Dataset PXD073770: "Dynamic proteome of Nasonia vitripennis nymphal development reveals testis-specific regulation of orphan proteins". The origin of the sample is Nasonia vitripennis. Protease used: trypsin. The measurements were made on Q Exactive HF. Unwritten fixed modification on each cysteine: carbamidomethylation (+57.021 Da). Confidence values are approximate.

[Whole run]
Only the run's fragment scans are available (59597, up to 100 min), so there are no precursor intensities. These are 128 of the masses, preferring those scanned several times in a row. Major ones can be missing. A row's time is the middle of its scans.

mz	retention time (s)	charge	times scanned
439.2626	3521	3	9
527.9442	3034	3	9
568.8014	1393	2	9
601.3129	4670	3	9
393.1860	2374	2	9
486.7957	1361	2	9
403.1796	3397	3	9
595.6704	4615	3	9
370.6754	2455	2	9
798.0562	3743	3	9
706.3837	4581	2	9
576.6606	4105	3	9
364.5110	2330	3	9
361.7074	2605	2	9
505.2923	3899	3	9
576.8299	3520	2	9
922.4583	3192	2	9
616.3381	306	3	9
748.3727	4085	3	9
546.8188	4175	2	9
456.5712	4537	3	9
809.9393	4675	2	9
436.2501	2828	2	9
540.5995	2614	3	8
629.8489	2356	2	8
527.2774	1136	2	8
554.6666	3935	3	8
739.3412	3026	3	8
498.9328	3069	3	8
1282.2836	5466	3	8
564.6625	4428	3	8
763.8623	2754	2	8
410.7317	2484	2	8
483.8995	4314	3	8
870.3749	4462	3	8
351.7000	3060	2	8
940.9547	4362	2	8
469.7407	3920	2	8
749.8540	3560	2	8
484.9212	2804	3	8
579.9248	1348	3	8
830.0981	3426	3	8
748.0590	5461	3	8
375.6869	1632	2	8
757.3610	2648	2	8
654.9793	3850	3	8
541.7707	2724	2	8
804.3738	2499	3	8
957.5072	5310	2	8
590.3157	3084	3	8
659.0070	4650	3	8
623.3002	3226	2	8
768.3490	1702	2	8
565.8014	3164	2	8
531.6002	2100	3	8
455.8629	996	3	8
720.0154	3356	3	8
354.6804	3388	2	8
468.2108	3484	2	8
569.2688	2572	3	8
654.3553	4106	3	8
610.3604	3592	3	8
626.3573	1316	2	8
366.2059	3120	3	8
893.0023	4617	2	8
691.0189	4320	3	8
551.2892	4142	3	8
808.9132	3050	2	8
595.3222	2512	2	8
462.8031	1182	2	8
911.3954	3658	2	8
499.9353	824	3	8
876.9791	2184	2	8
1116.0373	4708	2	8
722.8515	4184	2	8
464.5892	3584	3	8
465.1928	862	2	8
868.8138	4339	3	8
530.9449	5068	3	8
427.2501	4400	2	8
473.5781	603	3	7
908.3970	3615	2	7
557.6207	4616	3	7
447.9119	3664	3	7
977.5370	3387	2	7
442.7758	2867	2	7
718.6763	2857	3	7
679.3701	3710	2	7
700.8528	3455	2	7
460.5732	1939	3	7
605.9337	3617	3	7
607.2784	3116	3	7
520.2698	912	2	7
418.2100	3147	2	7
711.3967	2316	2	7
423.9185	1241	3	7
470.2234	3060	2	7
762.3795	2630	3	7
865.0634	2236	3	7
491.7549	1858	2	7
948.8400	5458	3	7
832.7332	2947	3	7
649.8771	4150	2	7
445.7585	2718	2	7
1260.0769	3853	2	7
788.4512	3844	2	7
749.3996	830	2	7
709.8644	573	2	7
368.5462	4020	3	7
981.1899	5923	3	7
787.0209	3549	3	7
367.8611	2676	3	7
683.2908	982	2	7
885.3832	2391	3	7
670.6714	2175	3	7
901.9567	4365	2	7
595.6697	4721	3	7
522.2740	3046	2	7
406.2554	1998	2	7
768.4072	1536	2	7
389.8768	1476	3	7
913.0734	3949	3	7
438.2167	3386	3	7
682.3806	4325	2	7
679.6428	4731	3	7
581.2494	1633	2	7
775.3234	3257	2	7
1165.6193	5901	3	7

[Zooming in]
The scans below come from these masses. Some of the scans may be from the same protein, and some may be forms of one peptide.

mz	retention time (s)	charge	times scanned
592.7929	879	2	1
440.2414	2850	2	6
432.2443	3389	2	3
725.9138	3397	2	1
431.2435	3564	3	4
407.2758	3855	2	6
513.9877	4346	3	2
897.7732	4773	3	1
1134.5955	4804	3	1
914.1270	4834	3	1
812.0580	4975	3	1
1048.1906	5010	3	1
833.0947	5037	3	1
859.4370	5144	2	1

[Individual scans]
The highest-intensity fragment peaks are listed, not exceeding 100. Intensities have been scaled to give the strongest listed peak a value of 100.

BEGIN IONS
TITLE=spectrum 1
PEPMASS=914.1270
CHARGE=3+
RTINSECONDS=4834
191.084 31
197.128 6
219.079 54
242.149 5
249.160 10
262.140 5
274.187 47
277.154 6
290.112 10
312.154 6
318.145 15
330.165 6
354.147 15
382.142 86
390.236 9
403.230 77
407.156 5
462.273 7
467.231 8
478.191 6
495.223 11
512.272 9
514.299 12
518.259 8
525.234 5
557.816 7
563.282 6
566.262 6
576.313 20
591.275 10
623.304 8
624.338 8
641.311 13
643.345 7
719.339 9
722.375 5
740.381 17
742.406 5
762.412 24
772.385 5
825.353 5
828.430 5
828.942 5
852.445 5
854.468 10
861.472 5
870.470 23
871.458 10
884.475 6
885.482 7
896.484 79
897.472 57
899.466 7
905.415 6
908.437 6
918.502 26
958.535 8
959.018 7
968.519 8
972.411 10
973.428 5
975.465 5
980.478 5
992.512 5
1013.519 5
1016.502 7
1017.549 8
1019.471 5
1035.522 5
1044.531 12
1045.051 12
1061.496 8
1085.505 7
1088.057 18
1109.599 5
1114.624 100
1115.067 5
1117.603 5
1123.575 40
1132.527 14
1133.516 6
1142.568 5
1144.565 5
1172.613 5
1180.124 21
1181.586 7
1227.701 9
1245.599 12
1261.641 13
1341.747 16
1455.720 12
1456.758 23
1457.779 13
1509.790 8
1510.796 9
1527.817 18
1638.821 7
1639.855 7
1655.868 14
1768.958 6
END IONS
Assignment: M(+15.99)AYIASGDFIQADNLPVGVSVWKDK (prob. 0.99)
Peak labels: a2+ 191.08; internal PV 197.13; b2+ 219.08; internal IQ 242.15; internal YI-CO 249.16; y2+ 262.14; internal YI 277.15; b3-CH4SO+ 318.15; a3+ 354.15; b3+ 382.14; y3+ 390.24; internal SGDF 407.16; a4+ 467.23; b4+ 495.22; y10++ 557.82; b5+ 566.26; y4+ 576.31; y6+ 762.41; b8+ 825.35; y15++ 828.43; y7+ 861.47; parent-NH3+++ 908.44; y8+ 918.50; b9+ 972.41; y19-H2O++ 1035.52; y19++ 1044.53; b10+ 1085.51; y20++ 1088.06; y10+ 1114.62; y21-NH3++ 1115.07; y21++ 1123.58; y22++ 1180.12; y11+ 1227.70; y23++ 1261.64; y12+ 1341.75; y13+ 1456.76; y14-H2O+ 1509.79; y14-NH3+ 1510.80; y14+ 1527.82; y15+ 1655.87; y16+ 1768.96

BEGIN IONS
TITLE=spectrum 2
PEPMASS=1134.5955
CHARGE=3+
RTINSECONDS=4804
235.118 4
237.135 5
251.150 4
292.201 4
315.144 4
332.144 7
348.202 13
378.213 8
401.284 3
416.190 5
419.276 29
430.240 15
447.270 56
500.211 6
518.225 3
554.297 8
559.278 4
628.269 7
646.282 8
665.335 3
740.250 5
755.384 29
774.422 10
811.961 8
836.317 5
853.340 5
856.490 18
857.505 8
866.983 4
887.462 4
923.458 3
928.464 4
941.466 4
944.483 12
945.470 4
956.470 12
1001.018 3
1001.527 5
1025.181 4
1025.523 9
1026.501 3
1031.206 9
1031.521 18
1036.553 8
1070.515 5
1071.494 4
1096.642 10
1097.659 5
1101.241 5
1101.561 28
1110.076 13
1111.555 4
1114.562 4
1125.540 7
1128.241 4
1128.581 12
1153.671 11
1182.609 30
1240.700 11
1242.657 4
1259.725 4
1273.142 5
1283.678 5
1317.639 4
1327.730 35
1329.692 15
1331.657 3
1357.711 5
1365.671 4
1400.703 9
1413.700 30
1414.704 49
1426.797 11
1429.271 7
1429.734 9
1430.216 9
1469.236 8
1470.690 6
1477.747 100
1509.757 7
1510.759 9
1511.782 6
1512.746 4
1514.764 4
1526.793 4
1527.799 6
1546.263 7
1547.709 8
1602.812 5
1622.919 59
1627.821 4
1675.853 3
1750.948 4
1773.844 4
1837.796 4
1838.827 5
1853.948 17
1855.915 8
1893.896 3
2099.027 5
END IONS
Assignment: VPLHPGSFNLITRDPENLAFPNDLAIEPASR as its M+1 isotope (prob. 0.90)
Peak labels: b3-H2O+ 292.20; internal PLH 348.20; a4+ 419.28; y4+ 430.24; b4+ 447.27; y5+ 559.28; y12++ 665.34; b14++ 774.42; y8+ 856.49; b16++ 887.46; b17++ 944.48; b18++ 1001.02; b18++ isotope 1001.53; b19++ 1036.55; b20-NH3++ 1101.56; b20++ 1110.08; parent-H2O+++ 1128.24; parent-NH3+++ 1128.58; y11+ 1182.61; b23++ 1273.14; y23++ 1283.68; y12+ 1329.69; y13+ 1400.70; y27-NH3++ 1469.24; y27++ 1477.75; y28++ 1546.26; y29++ 1602.81; y15+ 1627.82; y17+ 1853.95

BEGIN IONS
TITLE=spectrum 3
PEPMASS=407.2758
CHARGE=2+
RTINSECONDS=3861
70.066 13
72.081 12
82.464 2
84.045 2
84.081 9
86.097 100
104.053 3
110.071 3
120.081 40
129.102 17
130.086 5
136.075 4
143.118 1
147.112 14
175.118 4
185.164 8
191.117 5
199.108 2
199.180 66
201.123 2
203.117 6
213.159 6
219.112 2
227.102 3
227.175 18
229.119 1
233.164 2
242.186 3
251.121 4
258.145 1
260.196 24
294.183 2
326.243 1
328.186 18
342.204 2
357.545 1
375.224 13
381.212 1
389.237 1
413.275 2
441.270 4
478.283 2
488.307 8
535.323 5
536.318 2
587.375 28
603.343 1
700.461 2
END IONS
Assignment: LIVIDLK (prob. 0.99)
Peak labels: imm. V 72.08; imm. K-NH3 84.08; imm. L/I 86.10; y1-H2O+ 129.10; y1-NH3+ 130.09; y1+ 147.11; internal IV-CO 185.16; a2+ 199.18; internal ID-CO 201.12; internal IV 213.16; b2+ 227.18; internal ID 229.12; y2-H2O+ 242.19; y2+ 260.20; b3+ 326.24; internal VID 328.19; internal IDL 342.20; y3+ 375.22; internal IVID 441.27; y4+ 488.31; y5+ 587.38; y6+ 700.46

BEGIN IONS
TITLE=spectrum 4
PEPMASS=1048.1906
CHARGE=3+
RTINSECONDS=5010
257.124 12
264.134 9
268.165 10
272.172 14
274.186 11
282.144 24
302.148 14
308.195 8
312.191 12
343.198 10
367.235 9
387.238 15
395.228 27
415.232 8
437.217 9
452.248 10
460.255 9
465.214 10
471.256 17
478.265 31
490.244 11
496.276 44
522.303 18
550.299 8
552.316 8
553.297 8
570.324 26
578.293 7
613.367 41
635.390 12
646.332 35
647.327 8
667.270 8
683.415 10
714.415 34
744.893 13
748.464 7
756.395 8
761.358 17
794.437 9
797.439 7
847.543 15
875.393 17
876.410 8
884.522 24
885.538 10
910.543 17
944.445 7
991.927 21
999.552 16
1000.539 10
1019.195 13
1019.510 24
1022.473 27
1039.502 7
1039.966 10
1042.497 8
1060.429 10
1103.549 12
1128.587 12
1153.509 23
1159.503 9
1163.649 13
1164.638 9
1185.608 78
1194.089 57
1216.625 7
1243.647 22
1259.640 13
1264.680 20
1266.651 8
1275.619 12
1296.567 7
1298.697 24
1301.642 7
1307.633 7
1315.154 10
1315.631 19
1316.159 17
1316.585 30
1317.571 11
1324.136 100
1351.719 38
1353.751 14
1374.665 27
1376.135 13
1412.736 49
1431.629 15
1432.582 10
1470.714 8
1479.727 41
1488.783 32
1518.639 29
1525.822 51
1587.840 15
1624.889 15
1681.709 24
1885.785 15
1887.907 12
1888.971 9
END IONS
Assignment: SPPLTPYPSWEANDVHSTSNDVIISIFR (prob. 0.99)
Peak labels: b3-H2O+ 264.13; b3+ 282.14; internal PPL 308.20; internal PLT 312.19; a4+ 367.24; b4+ 395.23; b5-H2O+ 478.27; b5+ 496.28; y4+ 522.30; y5+ 635.39; y13++ 744.89; y6+ 748.46; b7+ 756.40; y14++ 794.44; y7+ 847.54; parent-NH3+++ 1042.50; y10+ 1163.65; y21++ 1194.09; y11+ 1264.68; y22++ 1275.62; y23-H2O++ 1315.15; y23-NH3++ 1315.63; y23++ 1324.14; y12+ 1351.72; y24++ 1374.67; y26-H2O++ 1470.71; y26++ 1479.73; y13+ 1488.78; y14+ 1587.84
Further peaks fit a co-eluting peptide: TLQQVINLGEDGITPLEVR (2+, m/z 1048.07): y2+ 274.19; b3+ 343.20; b4+ 471.26; b5+ 570.32; y5+ 613.37; y6+ 714.42; y8+ 884.52; y9+ 999.55; y10+ 1128.59; y11+ 1185.61; y12+ 1298.70; y13+ 1412.74; y14+ 1525.82; y15+ 1624.89

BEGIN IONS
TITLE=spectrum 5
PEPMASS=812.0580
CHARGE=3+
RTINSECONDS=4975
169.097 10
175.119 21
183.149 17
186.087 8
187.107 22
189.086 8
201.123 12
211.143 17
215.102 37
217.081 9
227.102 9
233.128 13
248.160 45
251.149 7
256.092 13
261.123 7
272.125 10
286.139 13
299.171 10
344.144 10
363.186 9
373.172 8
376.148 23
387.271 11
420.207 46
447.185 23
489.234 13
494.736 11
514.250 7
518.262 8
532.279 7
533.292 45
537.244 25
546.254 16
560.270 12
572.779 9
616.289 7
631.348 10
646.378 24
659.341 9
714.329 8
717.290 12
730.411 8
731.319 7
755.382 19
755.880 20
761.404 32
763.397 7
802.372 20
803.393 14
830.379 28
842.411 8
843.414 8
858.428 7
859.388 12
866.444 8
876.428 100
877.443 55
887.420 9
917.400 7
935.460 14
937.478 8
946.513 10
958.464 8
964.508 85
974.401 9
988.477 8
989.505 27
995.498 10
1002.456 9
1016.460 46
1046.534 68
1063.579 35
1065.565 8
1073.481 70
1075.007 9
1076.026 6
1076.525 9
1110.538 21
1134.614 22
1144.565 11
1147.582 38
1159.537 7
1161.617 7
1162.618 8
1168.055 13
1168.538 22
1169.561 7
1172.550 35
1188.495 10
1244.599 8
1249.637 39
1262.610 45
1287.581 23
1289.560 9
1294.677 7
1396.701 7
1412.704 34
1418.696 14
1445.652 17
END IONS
Assignment: VDACDRLWGVDTGIDDILGDTK (prob. 0.99)
Peak labels: a2+ 187.11; internal DT-CO 189.09; b2+ 215.10; internal DT 217.08; y2+ 248.16; internal GVD 272.13; b3+ 286.14; internal IDD 344.14; y3+ 363.19; internal GVDT 373.17; y4+ 420.21; y5+ 533.29; b9++ 537.24; y6+ 646.38; b13-H2O++ 714.33; b6+ 717.29; y7+ 761.40; b7+ 830.38; y8-H2O+ 858.43; y8+ 876.43; y17++ 937.48; y9+ 989.51; b8+ 1016.46; y10+ 1046.53; b9+ 1073.48; y19++ 1075.01; y20++ 1110.54; y11+ 1147.58; y21-NH3++ 1159.54; y21++ 1168.06; b10+ 1172.55; y12-H2O+ 1244.60; y12+ 1262.61; b11+ 1287.58; y14+ 1418.70; b13+ 1445.65

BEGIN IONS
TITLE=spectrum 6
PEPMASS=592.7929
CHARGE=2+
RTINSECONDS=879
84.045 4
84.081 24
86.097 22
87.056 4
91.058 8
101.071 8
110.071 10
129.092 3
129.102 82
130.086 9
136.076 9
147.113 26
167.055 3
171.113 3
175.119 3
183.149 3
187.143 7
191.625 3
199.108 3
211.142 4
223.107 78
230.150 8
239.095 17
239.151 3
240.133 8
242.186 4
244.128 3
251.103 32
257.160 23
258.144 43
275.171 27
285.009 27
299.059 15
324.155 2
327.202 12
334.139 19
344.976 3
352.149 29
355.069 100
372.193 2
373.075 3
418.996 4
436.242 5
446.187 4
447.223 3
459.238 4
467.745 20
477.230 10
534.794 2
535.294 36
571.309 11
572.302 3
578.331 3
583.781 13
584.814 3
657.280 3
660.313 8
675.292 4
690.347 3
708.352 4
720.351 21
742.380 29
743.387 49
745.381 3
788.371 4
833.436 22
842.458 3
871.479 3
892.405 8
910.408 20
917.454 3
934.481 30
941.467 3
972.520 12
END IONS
Assignment: SYTLKDSDQK (prob. 0.99)
Peak labels: imm. Q-NH3 84.05; imm. K-NH3 84.08; imm. L/I 86.10; imm. Q 101.07; y1-H2O+ 129.10; y1-NH3+ 130.09; imm. Y 136.08; y1+ 147.11; a2+ 223.11; internal LK 242.19; internal KD 244.13; b2+ 251.10; y2-H2O+ 257.16; y2-NH3+ 258.14; y2+ 275.17; a3+ 324.16; b3-H2O+ 334.14; b3+ 352.15; internal KDSD 446.19; b4-H2O+ 447.22; y8++ 467.75; y4+ 477.23; parent-H2O++ 583.78; b6-H2O+ 690.35; b6+ 708.35; y6+ 720.35; y7+ 833.44; b8-H2O+ 892.41; b8+ 910.41; y8-NH3+ 917.45; y8+ 934.48

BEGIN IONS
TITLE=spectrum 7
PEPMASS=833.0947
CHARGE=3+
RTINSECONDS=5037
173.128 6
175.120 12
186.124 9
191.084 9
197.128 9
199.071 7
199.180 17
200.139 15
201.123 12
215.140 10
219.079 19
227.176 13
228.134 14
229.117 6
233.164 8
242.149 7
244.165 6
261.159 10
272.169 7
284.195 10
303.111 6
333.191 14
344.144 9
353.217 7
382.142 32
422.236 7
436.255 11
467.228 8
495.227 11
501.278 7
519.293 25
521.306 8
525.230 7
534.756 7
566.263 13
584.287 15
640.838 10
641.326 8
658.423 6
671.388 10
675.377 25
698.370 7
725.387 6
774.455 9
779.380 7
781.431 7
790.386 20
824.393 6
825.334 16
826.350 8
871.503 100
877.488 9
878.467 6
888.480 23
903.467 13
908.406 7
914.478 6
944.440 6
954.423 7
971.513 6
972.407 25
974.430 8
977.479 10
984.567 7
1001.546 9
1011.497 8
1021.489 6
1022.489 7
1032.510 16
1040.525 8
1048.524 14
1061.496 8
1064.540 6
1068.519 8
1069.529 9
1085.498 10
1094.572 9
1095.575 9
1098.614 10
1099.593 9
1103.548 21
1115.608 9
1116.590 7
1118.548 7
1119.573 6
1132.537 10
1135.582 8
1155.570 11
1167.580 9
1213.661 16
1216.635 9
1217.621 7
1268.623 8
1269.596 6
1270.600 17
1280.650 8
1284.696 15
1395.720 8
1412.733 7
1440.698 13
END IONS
Against scan 1, the neutral mass is about 243.10 Da lighter. Shared peaks include scan 1's b2+, b3+, b4+, b5+, b8+, b9+ and b10+. Shifted by that mass: that scan's y13+ to 1213.66 (y11+ here), y14+ to 1284.70 (y12+ here).
Assignment: M(+15.99)AYIASGDFIQADNLPVGVSVWK (prob. 0.90)
Peak labels: a2+ 191.08; b2+ 219.08; y2+ 333.19; internal PVGV 353.22; b3+ 382.14; y8++ 436.26; a4+ 467.23; b4+ 495.23; y4-H2O+ 501.28; y4+ 519.29; b5+ 566.26; y6+ 675.38; y13-NH3++ 698.37; y7+ 774.46; b8+ 825.33; y8+ 871.50; y17-NH3++ 914.48; b9+ 972.41; b10+ 1085.50; y10+ 1098.61; y11+ 1213.66; y12+ 1284.70; y13-NH3+ 1395.72; y13+ 1412.73

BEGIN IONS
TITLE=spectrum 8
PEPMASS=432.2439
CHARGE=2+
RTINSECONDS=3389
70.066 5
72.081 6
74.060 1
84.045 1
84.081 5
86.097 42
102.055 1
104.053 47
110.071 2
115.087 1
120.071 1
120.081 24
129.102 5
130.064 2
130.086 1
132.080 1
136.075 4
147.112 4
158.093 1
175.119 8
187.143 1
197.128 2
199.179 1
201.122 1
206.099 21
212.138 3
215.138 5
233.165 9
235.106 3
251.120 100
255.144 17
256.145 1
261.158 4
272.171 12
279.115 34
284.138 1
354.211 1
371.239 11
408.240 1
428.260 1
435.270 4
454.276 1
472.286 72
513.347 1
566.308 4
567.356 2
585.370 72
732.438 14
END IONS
Assignment: MFITVPR (prob. 0.99)
Peak labels: imm. P 70.07; imm. V 72.08; imm. T 74.06; imm. L/I 86.10; imm. M 104.05; imm. F 120.08; y1-NH3+ 158.09; y1+ 175.12; internal IT-CO 187.14; internal VP 197.13; internal TV 201.12; internal IT 215.14; internal FI-CO 233.17; a2+ 251.12; y2-NH3+ 255.14; internal FI 261.16; y2+ 272.17; b2+ 279.12; y3-NH3+ 354.21; y3+ 371.24; y4-H2O+ 454.28; y4+ 472.29; y5-H2O+ 567.36; y5+ 585.37; y6+ 732.44

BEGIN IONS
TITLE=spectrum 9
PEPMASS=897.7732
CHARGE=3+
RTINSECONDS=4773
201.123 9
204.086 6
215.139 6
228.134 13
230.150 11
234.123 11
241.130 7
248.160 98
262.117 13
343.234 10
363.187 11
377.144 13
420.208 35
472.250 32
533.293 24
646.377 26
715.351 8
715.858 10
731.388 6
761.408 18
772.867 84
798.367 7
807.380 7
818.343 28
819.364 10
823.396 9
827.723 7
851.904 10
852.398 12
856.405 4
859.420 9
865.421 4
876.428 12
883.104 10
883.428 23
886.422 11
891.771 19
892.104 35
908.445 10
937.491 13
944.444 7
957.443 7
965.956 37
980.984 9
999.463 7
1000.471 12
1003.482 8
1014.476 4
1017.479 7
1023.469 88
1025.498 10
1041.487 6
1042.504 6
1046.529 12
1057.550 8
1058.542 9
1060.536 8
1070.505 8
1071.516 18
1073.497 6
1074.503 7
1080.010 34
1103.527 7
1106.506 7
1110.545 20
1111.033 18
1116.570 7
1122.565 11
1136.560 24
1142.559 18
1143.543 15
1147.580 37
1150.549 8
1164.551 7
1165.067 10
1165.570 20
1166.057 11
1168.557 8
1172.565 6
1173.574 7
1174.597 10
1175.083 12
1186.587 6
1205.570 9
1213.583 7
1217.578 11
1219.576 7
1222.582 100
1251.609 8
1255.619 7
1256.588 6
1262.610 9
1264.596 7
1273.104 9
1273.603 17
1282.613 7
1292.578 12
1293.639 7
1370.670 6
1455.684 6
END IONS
Against scan 5, this peptide measures about 257.15 Da heavier. The peaks in common include scan 5's y6+, y7+, y8+, y10+, y11+, y12+, y17++ and y20++. Shifted by that mass: scan 5's b2+ to 472.25 (b4+ here), b8+ to 1273.60 (b10+ here).
Assignment: TRVDACDRLWGVDTGIDDILGDTK (prob. 0.99)
Peak labels: y2-H2O+ 230.15; b2-NH3+ 241.13; y2+ 248.16; y3+ 363.19; y4+ 420.21; b4+ 472.25; y5+ 533.29; y6+ 646.38; b12++ 715.35; b12++ isotope 715.86; y7+ 761.41; b13++ 772.87; b7+ 818.34; b14++ 823.40; b15++ 851.90; b15++ isotope 852.40; y8+ 876.43; parent-H2O+++ 891.77; parent-NH3+++ 892.10; b16++ 908.45; y17++ 937.49; b17-NH3++ 957.44; b17++ 965.96; b18-H2O++ 1014.48; b18++ 1023.47; y10+ 1046.53; b9-NH3+ 1070.51; b19++ 1080.01; y20++ 1110.55; b20++ 1136.56; y11+ 1147.58; b21++ 1165.07; b21++ isotope 1165.57; b22-H2O++ 1213.58; y22++ 1217.58; b22++ 1222.58; b10-NH3+ 1256.59; y12+ 1262.61; b23-NH3++ 1264.60; b23++ 1273.10; b10+ 1273.60

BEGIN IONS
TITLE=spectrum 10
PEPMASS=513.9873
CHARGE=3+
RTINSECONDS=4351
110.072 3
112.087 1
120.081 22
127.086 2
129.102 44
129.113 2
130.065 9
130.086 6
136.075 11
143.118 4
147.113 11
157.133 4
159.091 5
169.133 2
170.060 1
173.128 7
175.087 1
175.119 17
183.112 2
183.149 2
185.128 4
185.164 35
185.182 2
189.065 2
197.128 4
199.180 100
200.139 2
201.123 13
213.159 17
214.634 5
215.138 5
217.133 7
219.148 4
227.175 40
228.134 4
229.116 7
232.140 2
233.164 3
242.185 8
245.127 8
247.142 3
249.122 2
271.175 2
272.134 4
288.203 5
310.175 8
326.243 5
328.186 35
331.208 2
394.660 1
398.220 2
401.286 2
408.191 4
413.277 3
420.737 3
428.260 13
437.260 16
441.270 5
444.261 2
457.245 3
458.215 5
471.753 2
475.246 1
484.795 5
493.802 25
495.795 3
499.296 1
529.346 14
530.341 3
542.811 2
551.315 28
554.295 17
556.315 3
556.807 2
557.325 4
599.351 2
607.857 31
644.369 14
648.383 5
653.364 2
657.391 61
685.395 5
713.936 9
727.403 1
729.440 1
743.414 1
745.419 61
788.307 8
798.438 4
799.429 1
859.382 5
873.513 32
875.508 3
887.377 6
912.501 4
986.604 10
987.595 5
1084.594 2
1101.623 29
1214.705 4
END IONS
Against scan 3, this peptide measures about 726.40 Da heavier. The peaks in common include that scan's b2+ and b3+. Shifted by that mass: scan 3's y1+ to 873.51 (y7+ here), y2+ to 986.60 (y8+ here), y3+ to 1101.62 (y9+ here), y4+ to 1214.71 (y10+ here).
Assignment: LIVIDLKTDQIIR (prob. 0.99)
Peak labels: imm. R-NH3 112.09; imm. R 129.11; y1+ 175.12; internal IV-CO 185.16; a2+ 199.18; internal ID-CO 201.12; internal IV 213.16; b2+ 227.18; internal ID 229.12; internal LK 242.19; y2-NH3+ 271.18; y2+ 288.20; b3+ 326.24; internal VID 328.19; y3+ 401.29; y7++ 437.26; internal IVID 441.27; y8-H2O++ 484.80; y8++ 493.80; y4+ 529.35; y9++ 551.32; y10++ 607.86; y5+ 644.37; y11-H2O++ 648.38; y11++ 657.39; y12++ 713.94; y6-H2O+ 727.40; y6+ 745.42; y7+ 873.51; y8+ 986.60; y9-NH3+ 1084.59; y9+ 1101.62; y10+ 1214.71

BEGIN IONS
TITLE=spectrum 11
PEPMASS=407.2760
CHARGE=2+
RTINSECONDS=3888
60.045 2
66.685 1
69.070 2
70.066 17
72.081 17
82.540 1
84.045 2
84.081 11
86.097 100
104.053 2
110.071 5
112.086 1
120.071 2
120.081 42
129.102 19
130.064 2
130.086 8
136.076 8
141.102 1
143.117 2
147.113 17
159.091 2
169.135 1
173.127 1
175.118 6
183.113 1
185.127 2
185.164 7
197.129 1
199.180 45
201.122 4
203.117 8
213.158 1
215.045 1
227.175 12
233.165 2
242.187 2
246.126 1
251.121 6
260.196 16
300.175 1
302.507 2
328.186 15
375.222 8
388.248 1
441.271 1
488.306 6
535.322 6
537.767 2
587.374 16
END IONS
The same precursor as scan 3 and at about the same time. Recurring here: scan 3's b2+, y1+, y2+, y3+, y4+ and y5+.
Assignment: LIVIDLK (prob. 0.95)
Peak labels: imm. V 72.08; imm. K-NH3 84.08; imm. L/I 86.10; y1-H2O+ 129.10; y1-NH3+ 130.09; y1+ 147.11; internal IV-CO 185.16; a2+ 199.18; internal IV 213.16; b2+ 227.18; y2-H2O+ 242.19; y2+ 260.20; internal VID 328.19; y3+ 375.22; internal IVID 441.27; y4+ 488.31; y5+ 587.37

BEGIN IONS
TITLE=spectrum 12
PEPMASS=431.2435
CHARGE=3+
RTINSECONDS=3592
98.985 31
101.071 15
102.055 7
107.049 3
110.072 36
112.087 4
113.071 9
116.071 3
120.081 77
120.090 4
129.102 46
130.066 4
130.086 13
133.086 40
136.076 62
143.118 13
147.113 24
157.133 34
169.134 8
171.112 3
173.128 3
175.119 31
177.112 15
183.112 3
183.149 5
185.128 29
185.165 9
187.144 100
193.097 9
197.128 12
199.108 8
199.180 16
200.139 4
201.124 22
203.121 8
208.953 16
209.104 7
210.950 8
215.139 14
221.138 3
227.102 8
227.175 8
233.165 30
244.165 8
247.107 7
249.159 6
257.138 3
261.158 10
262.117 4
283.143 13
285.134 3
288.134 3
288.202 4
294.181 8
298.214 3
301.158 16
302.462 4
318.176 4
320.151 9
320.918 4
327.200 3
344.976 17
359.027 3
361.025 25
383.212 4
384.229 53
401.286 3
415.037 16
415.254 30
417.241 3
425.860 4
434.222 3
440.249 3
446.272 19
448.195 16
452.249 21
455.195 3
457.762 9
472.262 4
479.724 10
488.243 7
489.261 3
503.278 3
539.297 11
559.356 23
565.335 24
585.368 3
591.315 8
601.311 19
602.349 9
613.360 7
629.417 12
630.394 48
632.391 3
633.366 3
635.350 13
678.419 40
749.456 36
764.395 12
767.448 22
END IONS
Assignment: TLYFHALSAIR (prob. 0.99)
Peak labels: imm. H 110.07; imm. R-NH3 112.09; imm. F 120.08; imm. Y 136.08; y1+ 175.12; a2+ 187.14; b2-H2O+ 197.13; b2+ 215.14; y2+ 288.20; y7++ 384.23; y4+ 446.27; internal YFH 448.20; y8++ 457.76; y9++ 539.30; y5+ 559.36; y6-NH3+ 613.36; y6+ 630.39; y7+ 767.45

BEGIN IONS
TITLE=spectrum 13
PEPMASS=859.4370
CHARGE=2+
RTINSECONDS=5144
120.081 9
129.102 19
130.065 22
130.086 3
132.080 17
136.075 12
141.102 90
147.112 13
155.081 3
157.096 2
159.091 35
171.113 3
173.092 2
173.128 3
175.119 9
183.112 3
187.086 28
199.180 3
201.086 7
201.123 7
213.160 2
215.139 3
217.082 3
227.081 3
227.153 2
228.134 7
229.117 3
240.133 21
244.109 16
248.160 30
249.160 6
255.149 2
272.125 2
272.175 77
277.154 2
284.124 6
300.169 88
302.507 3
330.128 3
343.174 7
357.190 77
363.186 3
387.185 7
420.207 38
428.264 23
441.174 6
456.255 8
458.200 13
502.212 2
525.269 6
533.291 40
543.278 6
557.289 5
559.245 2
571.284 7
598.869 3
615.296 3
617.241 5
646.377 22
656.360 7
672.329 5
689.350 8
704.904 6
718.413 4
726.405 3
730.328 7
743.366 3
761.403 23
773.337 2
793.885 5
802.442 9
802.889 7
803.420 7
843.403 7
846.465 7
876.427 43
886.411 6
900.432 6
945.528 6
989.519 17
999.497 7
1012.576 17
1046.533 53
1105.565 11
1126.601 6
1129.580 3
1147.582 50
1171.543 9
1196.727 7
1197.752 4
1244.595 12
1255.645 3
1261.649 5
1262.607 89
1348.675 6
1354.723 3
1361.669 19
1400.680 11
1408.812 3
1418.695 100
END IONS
Compared with scan 5, the neutral mass is about 716.29 Da lighter. The peaks in common include scan 5's y6+, y7+, y8+, y9+, y10+, y11+, y12+ and y14+. Moved by the same mass: that scan's b8+ to 300.17 (b2+ here), b9+ to 357.19 (b3+ here), b10+ to 456.26 (b4+ here), b11+ to 571.28 (b5+ here).
Assignment: LWGVDTGIDDILGDTK (prob. 0.99)
Peak labels: y1-H2O+ 129.10; y1-NH3+ 130.09; y1+ 147.11; internal GV 157.10; imm. W 159.09; internal GI 171.11; internal ID-CO 201.12; internal DT 217.08; internal ID 229.12; internal WG 244.11; y2+ 248.16; internal GVD 272.13; a2+ 272.18; b2+ 300.17; internal WGV 343.17; b3+ 357.19; y3+ 363.19; internal DTGI 387.19; y4+ 420.21; a4+ 428.26; b4+ 456.26; internal WGVD 458.20; y5+ 533.29; b5+ 571.28; y6+ 646.38; b6+ 672.33; y7+ 761.40; y15-H2O++ 793.89; y15++ 802.89; y8+ 876.43; y9+ 989.52; y10+ 1046.53; y11+ 1147.58; y12-H2O+ 1244.60; y12+ 1262.61; y13+ 1361.67; y14-H2O+ 1400.68; y14+ 1418.70

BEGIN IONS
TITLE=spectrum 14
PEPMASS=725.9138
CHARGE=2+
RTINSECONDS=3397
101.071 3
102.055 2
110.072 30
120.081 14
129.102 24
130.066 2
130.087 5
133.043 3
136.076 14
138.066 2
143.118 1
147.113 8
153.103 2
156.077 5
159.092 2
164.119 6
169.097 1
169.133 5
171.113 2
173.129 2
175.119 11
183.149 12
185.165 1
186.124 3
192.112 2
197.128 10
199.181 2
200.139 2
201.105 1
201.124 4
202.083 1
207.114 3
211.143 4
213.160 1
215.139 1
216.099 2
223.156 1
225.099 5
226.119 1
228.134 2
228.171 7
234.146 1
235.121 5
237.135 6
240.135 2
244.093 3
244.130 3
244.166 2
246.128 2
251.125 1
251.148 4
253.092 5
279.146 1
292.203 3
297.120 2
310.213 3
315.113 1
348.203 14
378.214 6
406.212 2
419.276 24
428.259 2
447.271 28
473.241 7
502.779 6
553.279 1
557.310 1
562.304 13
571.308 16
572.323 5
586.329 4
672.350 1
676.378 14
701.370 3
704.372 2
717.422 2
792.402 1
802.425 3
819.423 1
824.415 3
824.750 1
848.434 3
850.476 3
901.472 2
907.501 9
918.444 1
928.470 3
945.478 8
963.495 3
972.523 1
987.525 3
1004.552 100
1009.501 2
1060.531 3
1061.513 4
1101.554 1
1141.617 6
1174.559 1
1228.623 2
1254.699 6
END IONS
Assignment: VPLHPGSFNLITR (prob. 0.99)
Peak labels: imm. H 110.07; imm. F 120.08; a2+ 169.13; y1+ 175.12; internal PL-CO 183.15; b2+ 197.13; internal NL-CO 200.14; internal PL 211.14; internal IT 215.14; internal LH-CO 223.16; internal NL 228.13; internal HP 235.12; internal LH 251.15; b3-H2O+ 292.20; b3+ 310.21; internal PLH 348.20; a4+ 419.28; b4+ 447.27; y9++ 502.78; y10-H2O++ 562.30; y10++ 571.31; y12++ 676.38; y7+ 850.48; y8+ 907.50; y9-NH3+ 987.53; y9+ 1004.55; y10+ 1141.62; y11+ 1254.70

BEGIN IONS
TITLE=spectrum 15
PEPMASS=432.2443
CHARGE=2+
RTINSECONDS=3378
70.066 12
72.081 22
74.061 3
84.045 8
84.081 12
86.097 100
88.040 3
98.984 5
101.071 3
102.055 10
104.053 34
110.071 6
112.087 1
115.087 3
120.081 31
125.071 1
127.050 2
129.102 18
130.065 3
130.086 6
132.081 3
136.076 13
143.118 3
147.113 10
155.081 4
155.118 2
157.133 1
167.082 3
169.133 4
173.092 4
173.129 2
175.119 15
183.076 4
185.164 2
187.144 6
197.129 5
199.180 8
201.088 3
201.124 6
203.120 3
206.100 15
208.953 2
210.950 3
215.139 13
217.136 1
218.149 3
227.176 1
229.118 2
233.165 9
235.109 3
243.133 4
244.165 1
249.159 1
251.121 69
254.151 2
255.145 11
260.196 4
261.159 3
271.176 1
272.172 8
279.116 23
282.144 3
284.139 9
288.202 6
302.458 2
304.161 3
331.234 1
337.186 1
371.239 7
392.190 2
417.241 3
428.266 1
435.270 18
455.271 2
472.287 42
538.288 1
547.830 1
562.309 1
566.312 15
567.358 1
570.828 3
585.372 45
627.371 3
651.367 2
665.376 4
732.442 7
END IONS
The same precursor as scan 8 and at about the same time. The peaks in common include that scan's b2+, y1+, y2+, y3+, y4+, y5+ and y6+.
Assignment: MFITVPR (prob. 0.99)
Peak labels: imm. P 70.07; imm. V 72.08; imm. T 74.06; imm. L/I 86.10; imm. M 104.05; imm. R-NH3 112.09; imm. F 120.08; internal VP-CO 169.13; internal TV-CO 173.13; y1+ 175.12; internal IT-CO 187.14; internal VP 197.13; internal TV 201.12; internal IT 215.14; internal FI-CO 233.17; a2+ 251.12; y2-NH3+ 255.15; internal FI 261.16; y2+ 272.17; b2+ 279.12; y3+ 371.24; y4+ 472.29; y5-H2O+ 567.36; y5+ 585.37; y6+ 732.44

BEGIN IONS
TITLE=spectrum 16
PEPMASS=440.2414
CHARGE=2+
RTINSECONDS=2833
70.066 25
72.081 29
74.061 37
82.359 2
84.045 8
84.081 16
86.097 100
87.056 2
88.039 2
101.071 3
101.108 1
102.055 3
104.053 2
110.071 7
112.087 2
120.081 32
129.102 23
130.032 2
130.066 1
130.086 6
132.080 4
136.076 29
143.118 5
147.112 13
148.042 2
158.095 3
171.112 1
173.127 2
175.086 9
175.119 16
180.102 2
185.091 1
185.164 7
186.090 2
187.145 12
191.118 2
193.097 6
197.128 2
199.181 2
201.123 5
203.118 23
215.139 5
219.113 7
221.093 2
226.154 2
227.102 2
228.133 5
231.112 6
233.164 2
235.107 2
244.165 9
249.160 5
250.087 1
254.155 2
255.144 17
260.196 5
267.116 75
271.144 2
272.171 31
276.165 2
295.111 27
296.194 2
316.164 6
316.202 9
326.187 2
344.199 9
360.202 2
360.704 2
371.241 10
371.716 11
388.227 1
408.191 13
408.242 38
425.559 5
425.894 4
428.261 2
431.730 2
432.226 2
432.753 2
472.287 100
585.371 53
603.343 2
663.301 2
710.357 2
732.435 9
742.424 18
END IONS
Relative to scan 15, the neutral mass is about 15.99 Da heavier. Recurring here: that scan's y1+, y2+, y3+, y4+, y5+ and y6+. Moved by the same mass: scan 15's b2+ to 295.11.
Assignment: M(+15.99)FITVPR (prob. 0.99)
Peak labels: imm. P 70.07; imm. V 72.08; imm. T 74.06; imm. L/I 86.10; imm. M 104.05; imm. R-NH3 112.09; imm. F 120.08; internal TV-CO 173.13; y1+ 175.12; internal IT-CO 187.15; internal VP 197.13; internal TV 201.12; internal IT 215.14; y4-NH3++ 228.13; b2-CH4SO+ 231.11; y2-NH3+ 255.14; a2+ 267.12; y2+ 272.17; b2+ 295.11; b3-CH4SO+ 344.20; y3+ 371.24; b3+ 408.19; parent-CH4SO++ 408.24; parent-NH3++ 431.73; y4+ 472.29; y5+ 585.37; y6+ 732.44

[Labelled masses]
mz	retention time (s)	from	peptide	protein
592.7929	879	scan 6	SYTLKDSDQK	Bee-milk protein (A0A7M6UFA6)
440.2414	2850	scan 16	M(+15.99)FITVPR	Bee-milk protein (A0A7M6UFA6)
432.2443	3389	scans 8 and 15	MFITVPR	Bee-milk protein (A0A7M6UFA6)
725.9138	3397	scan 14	VPLHPGSFNLITR	Bee-milk protein (A0A7M6UFA6)
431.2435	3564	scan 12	TLYFHALSAIR	Bee-milk protein (A0A7M6UFA6)
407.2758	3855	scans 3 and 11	LIVIDLK	Bee-milk protein (A0A7M6UFA6)
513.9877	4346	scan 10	LIVIDLKTDQIIR	Bee-milk protein (A0A7M6UFA6)
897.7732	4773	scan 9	TRVDACDRLWGVDTGIDDILGDTK	Bee-milk protein (A0A7M6UFA6)
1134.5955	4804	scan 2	VPLHPGSFNLITRDPENLAFPNDLAIEPASR as its M+1 isotope	Bee-milk protein (A0A7M6UFA6)
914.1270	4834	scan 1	M(+15.99)AYIASGDFIQADNLPVGVSVWKDK	Bee-milk protein (A0A7M6UFA6)
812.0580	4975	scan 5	VDACDRLWGVDTGIDDILGDTK	Bee-milk protein (A0A7M6UFA6)
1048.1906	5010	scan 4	SPPLTPYPSWEANDVHSTSNDVIISIFR	Bee-milk protein (A0A7M6UFA6)
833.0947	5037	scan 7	M(+15.99)AYIASGDFIQADNLPVGVSVWK	Bee-milk protein (A0A7M6UFA6)
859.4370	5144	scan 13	LWGVDTGIDDILGDTK	Bee-milk protein (A0A7M6UFA6)

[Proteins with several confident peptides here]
- Scans 1, 2, 3, 4, 5, 6, 7, 8, 9, 10, 11, 12, 13, 14, 15 and 16: 13 peptides of Bee-milk protein (100116091, A0A7M6UFA6). These scans cover residues 38-69, 90-141, 148-170, 257-267 and 331-361 of its 400 residues.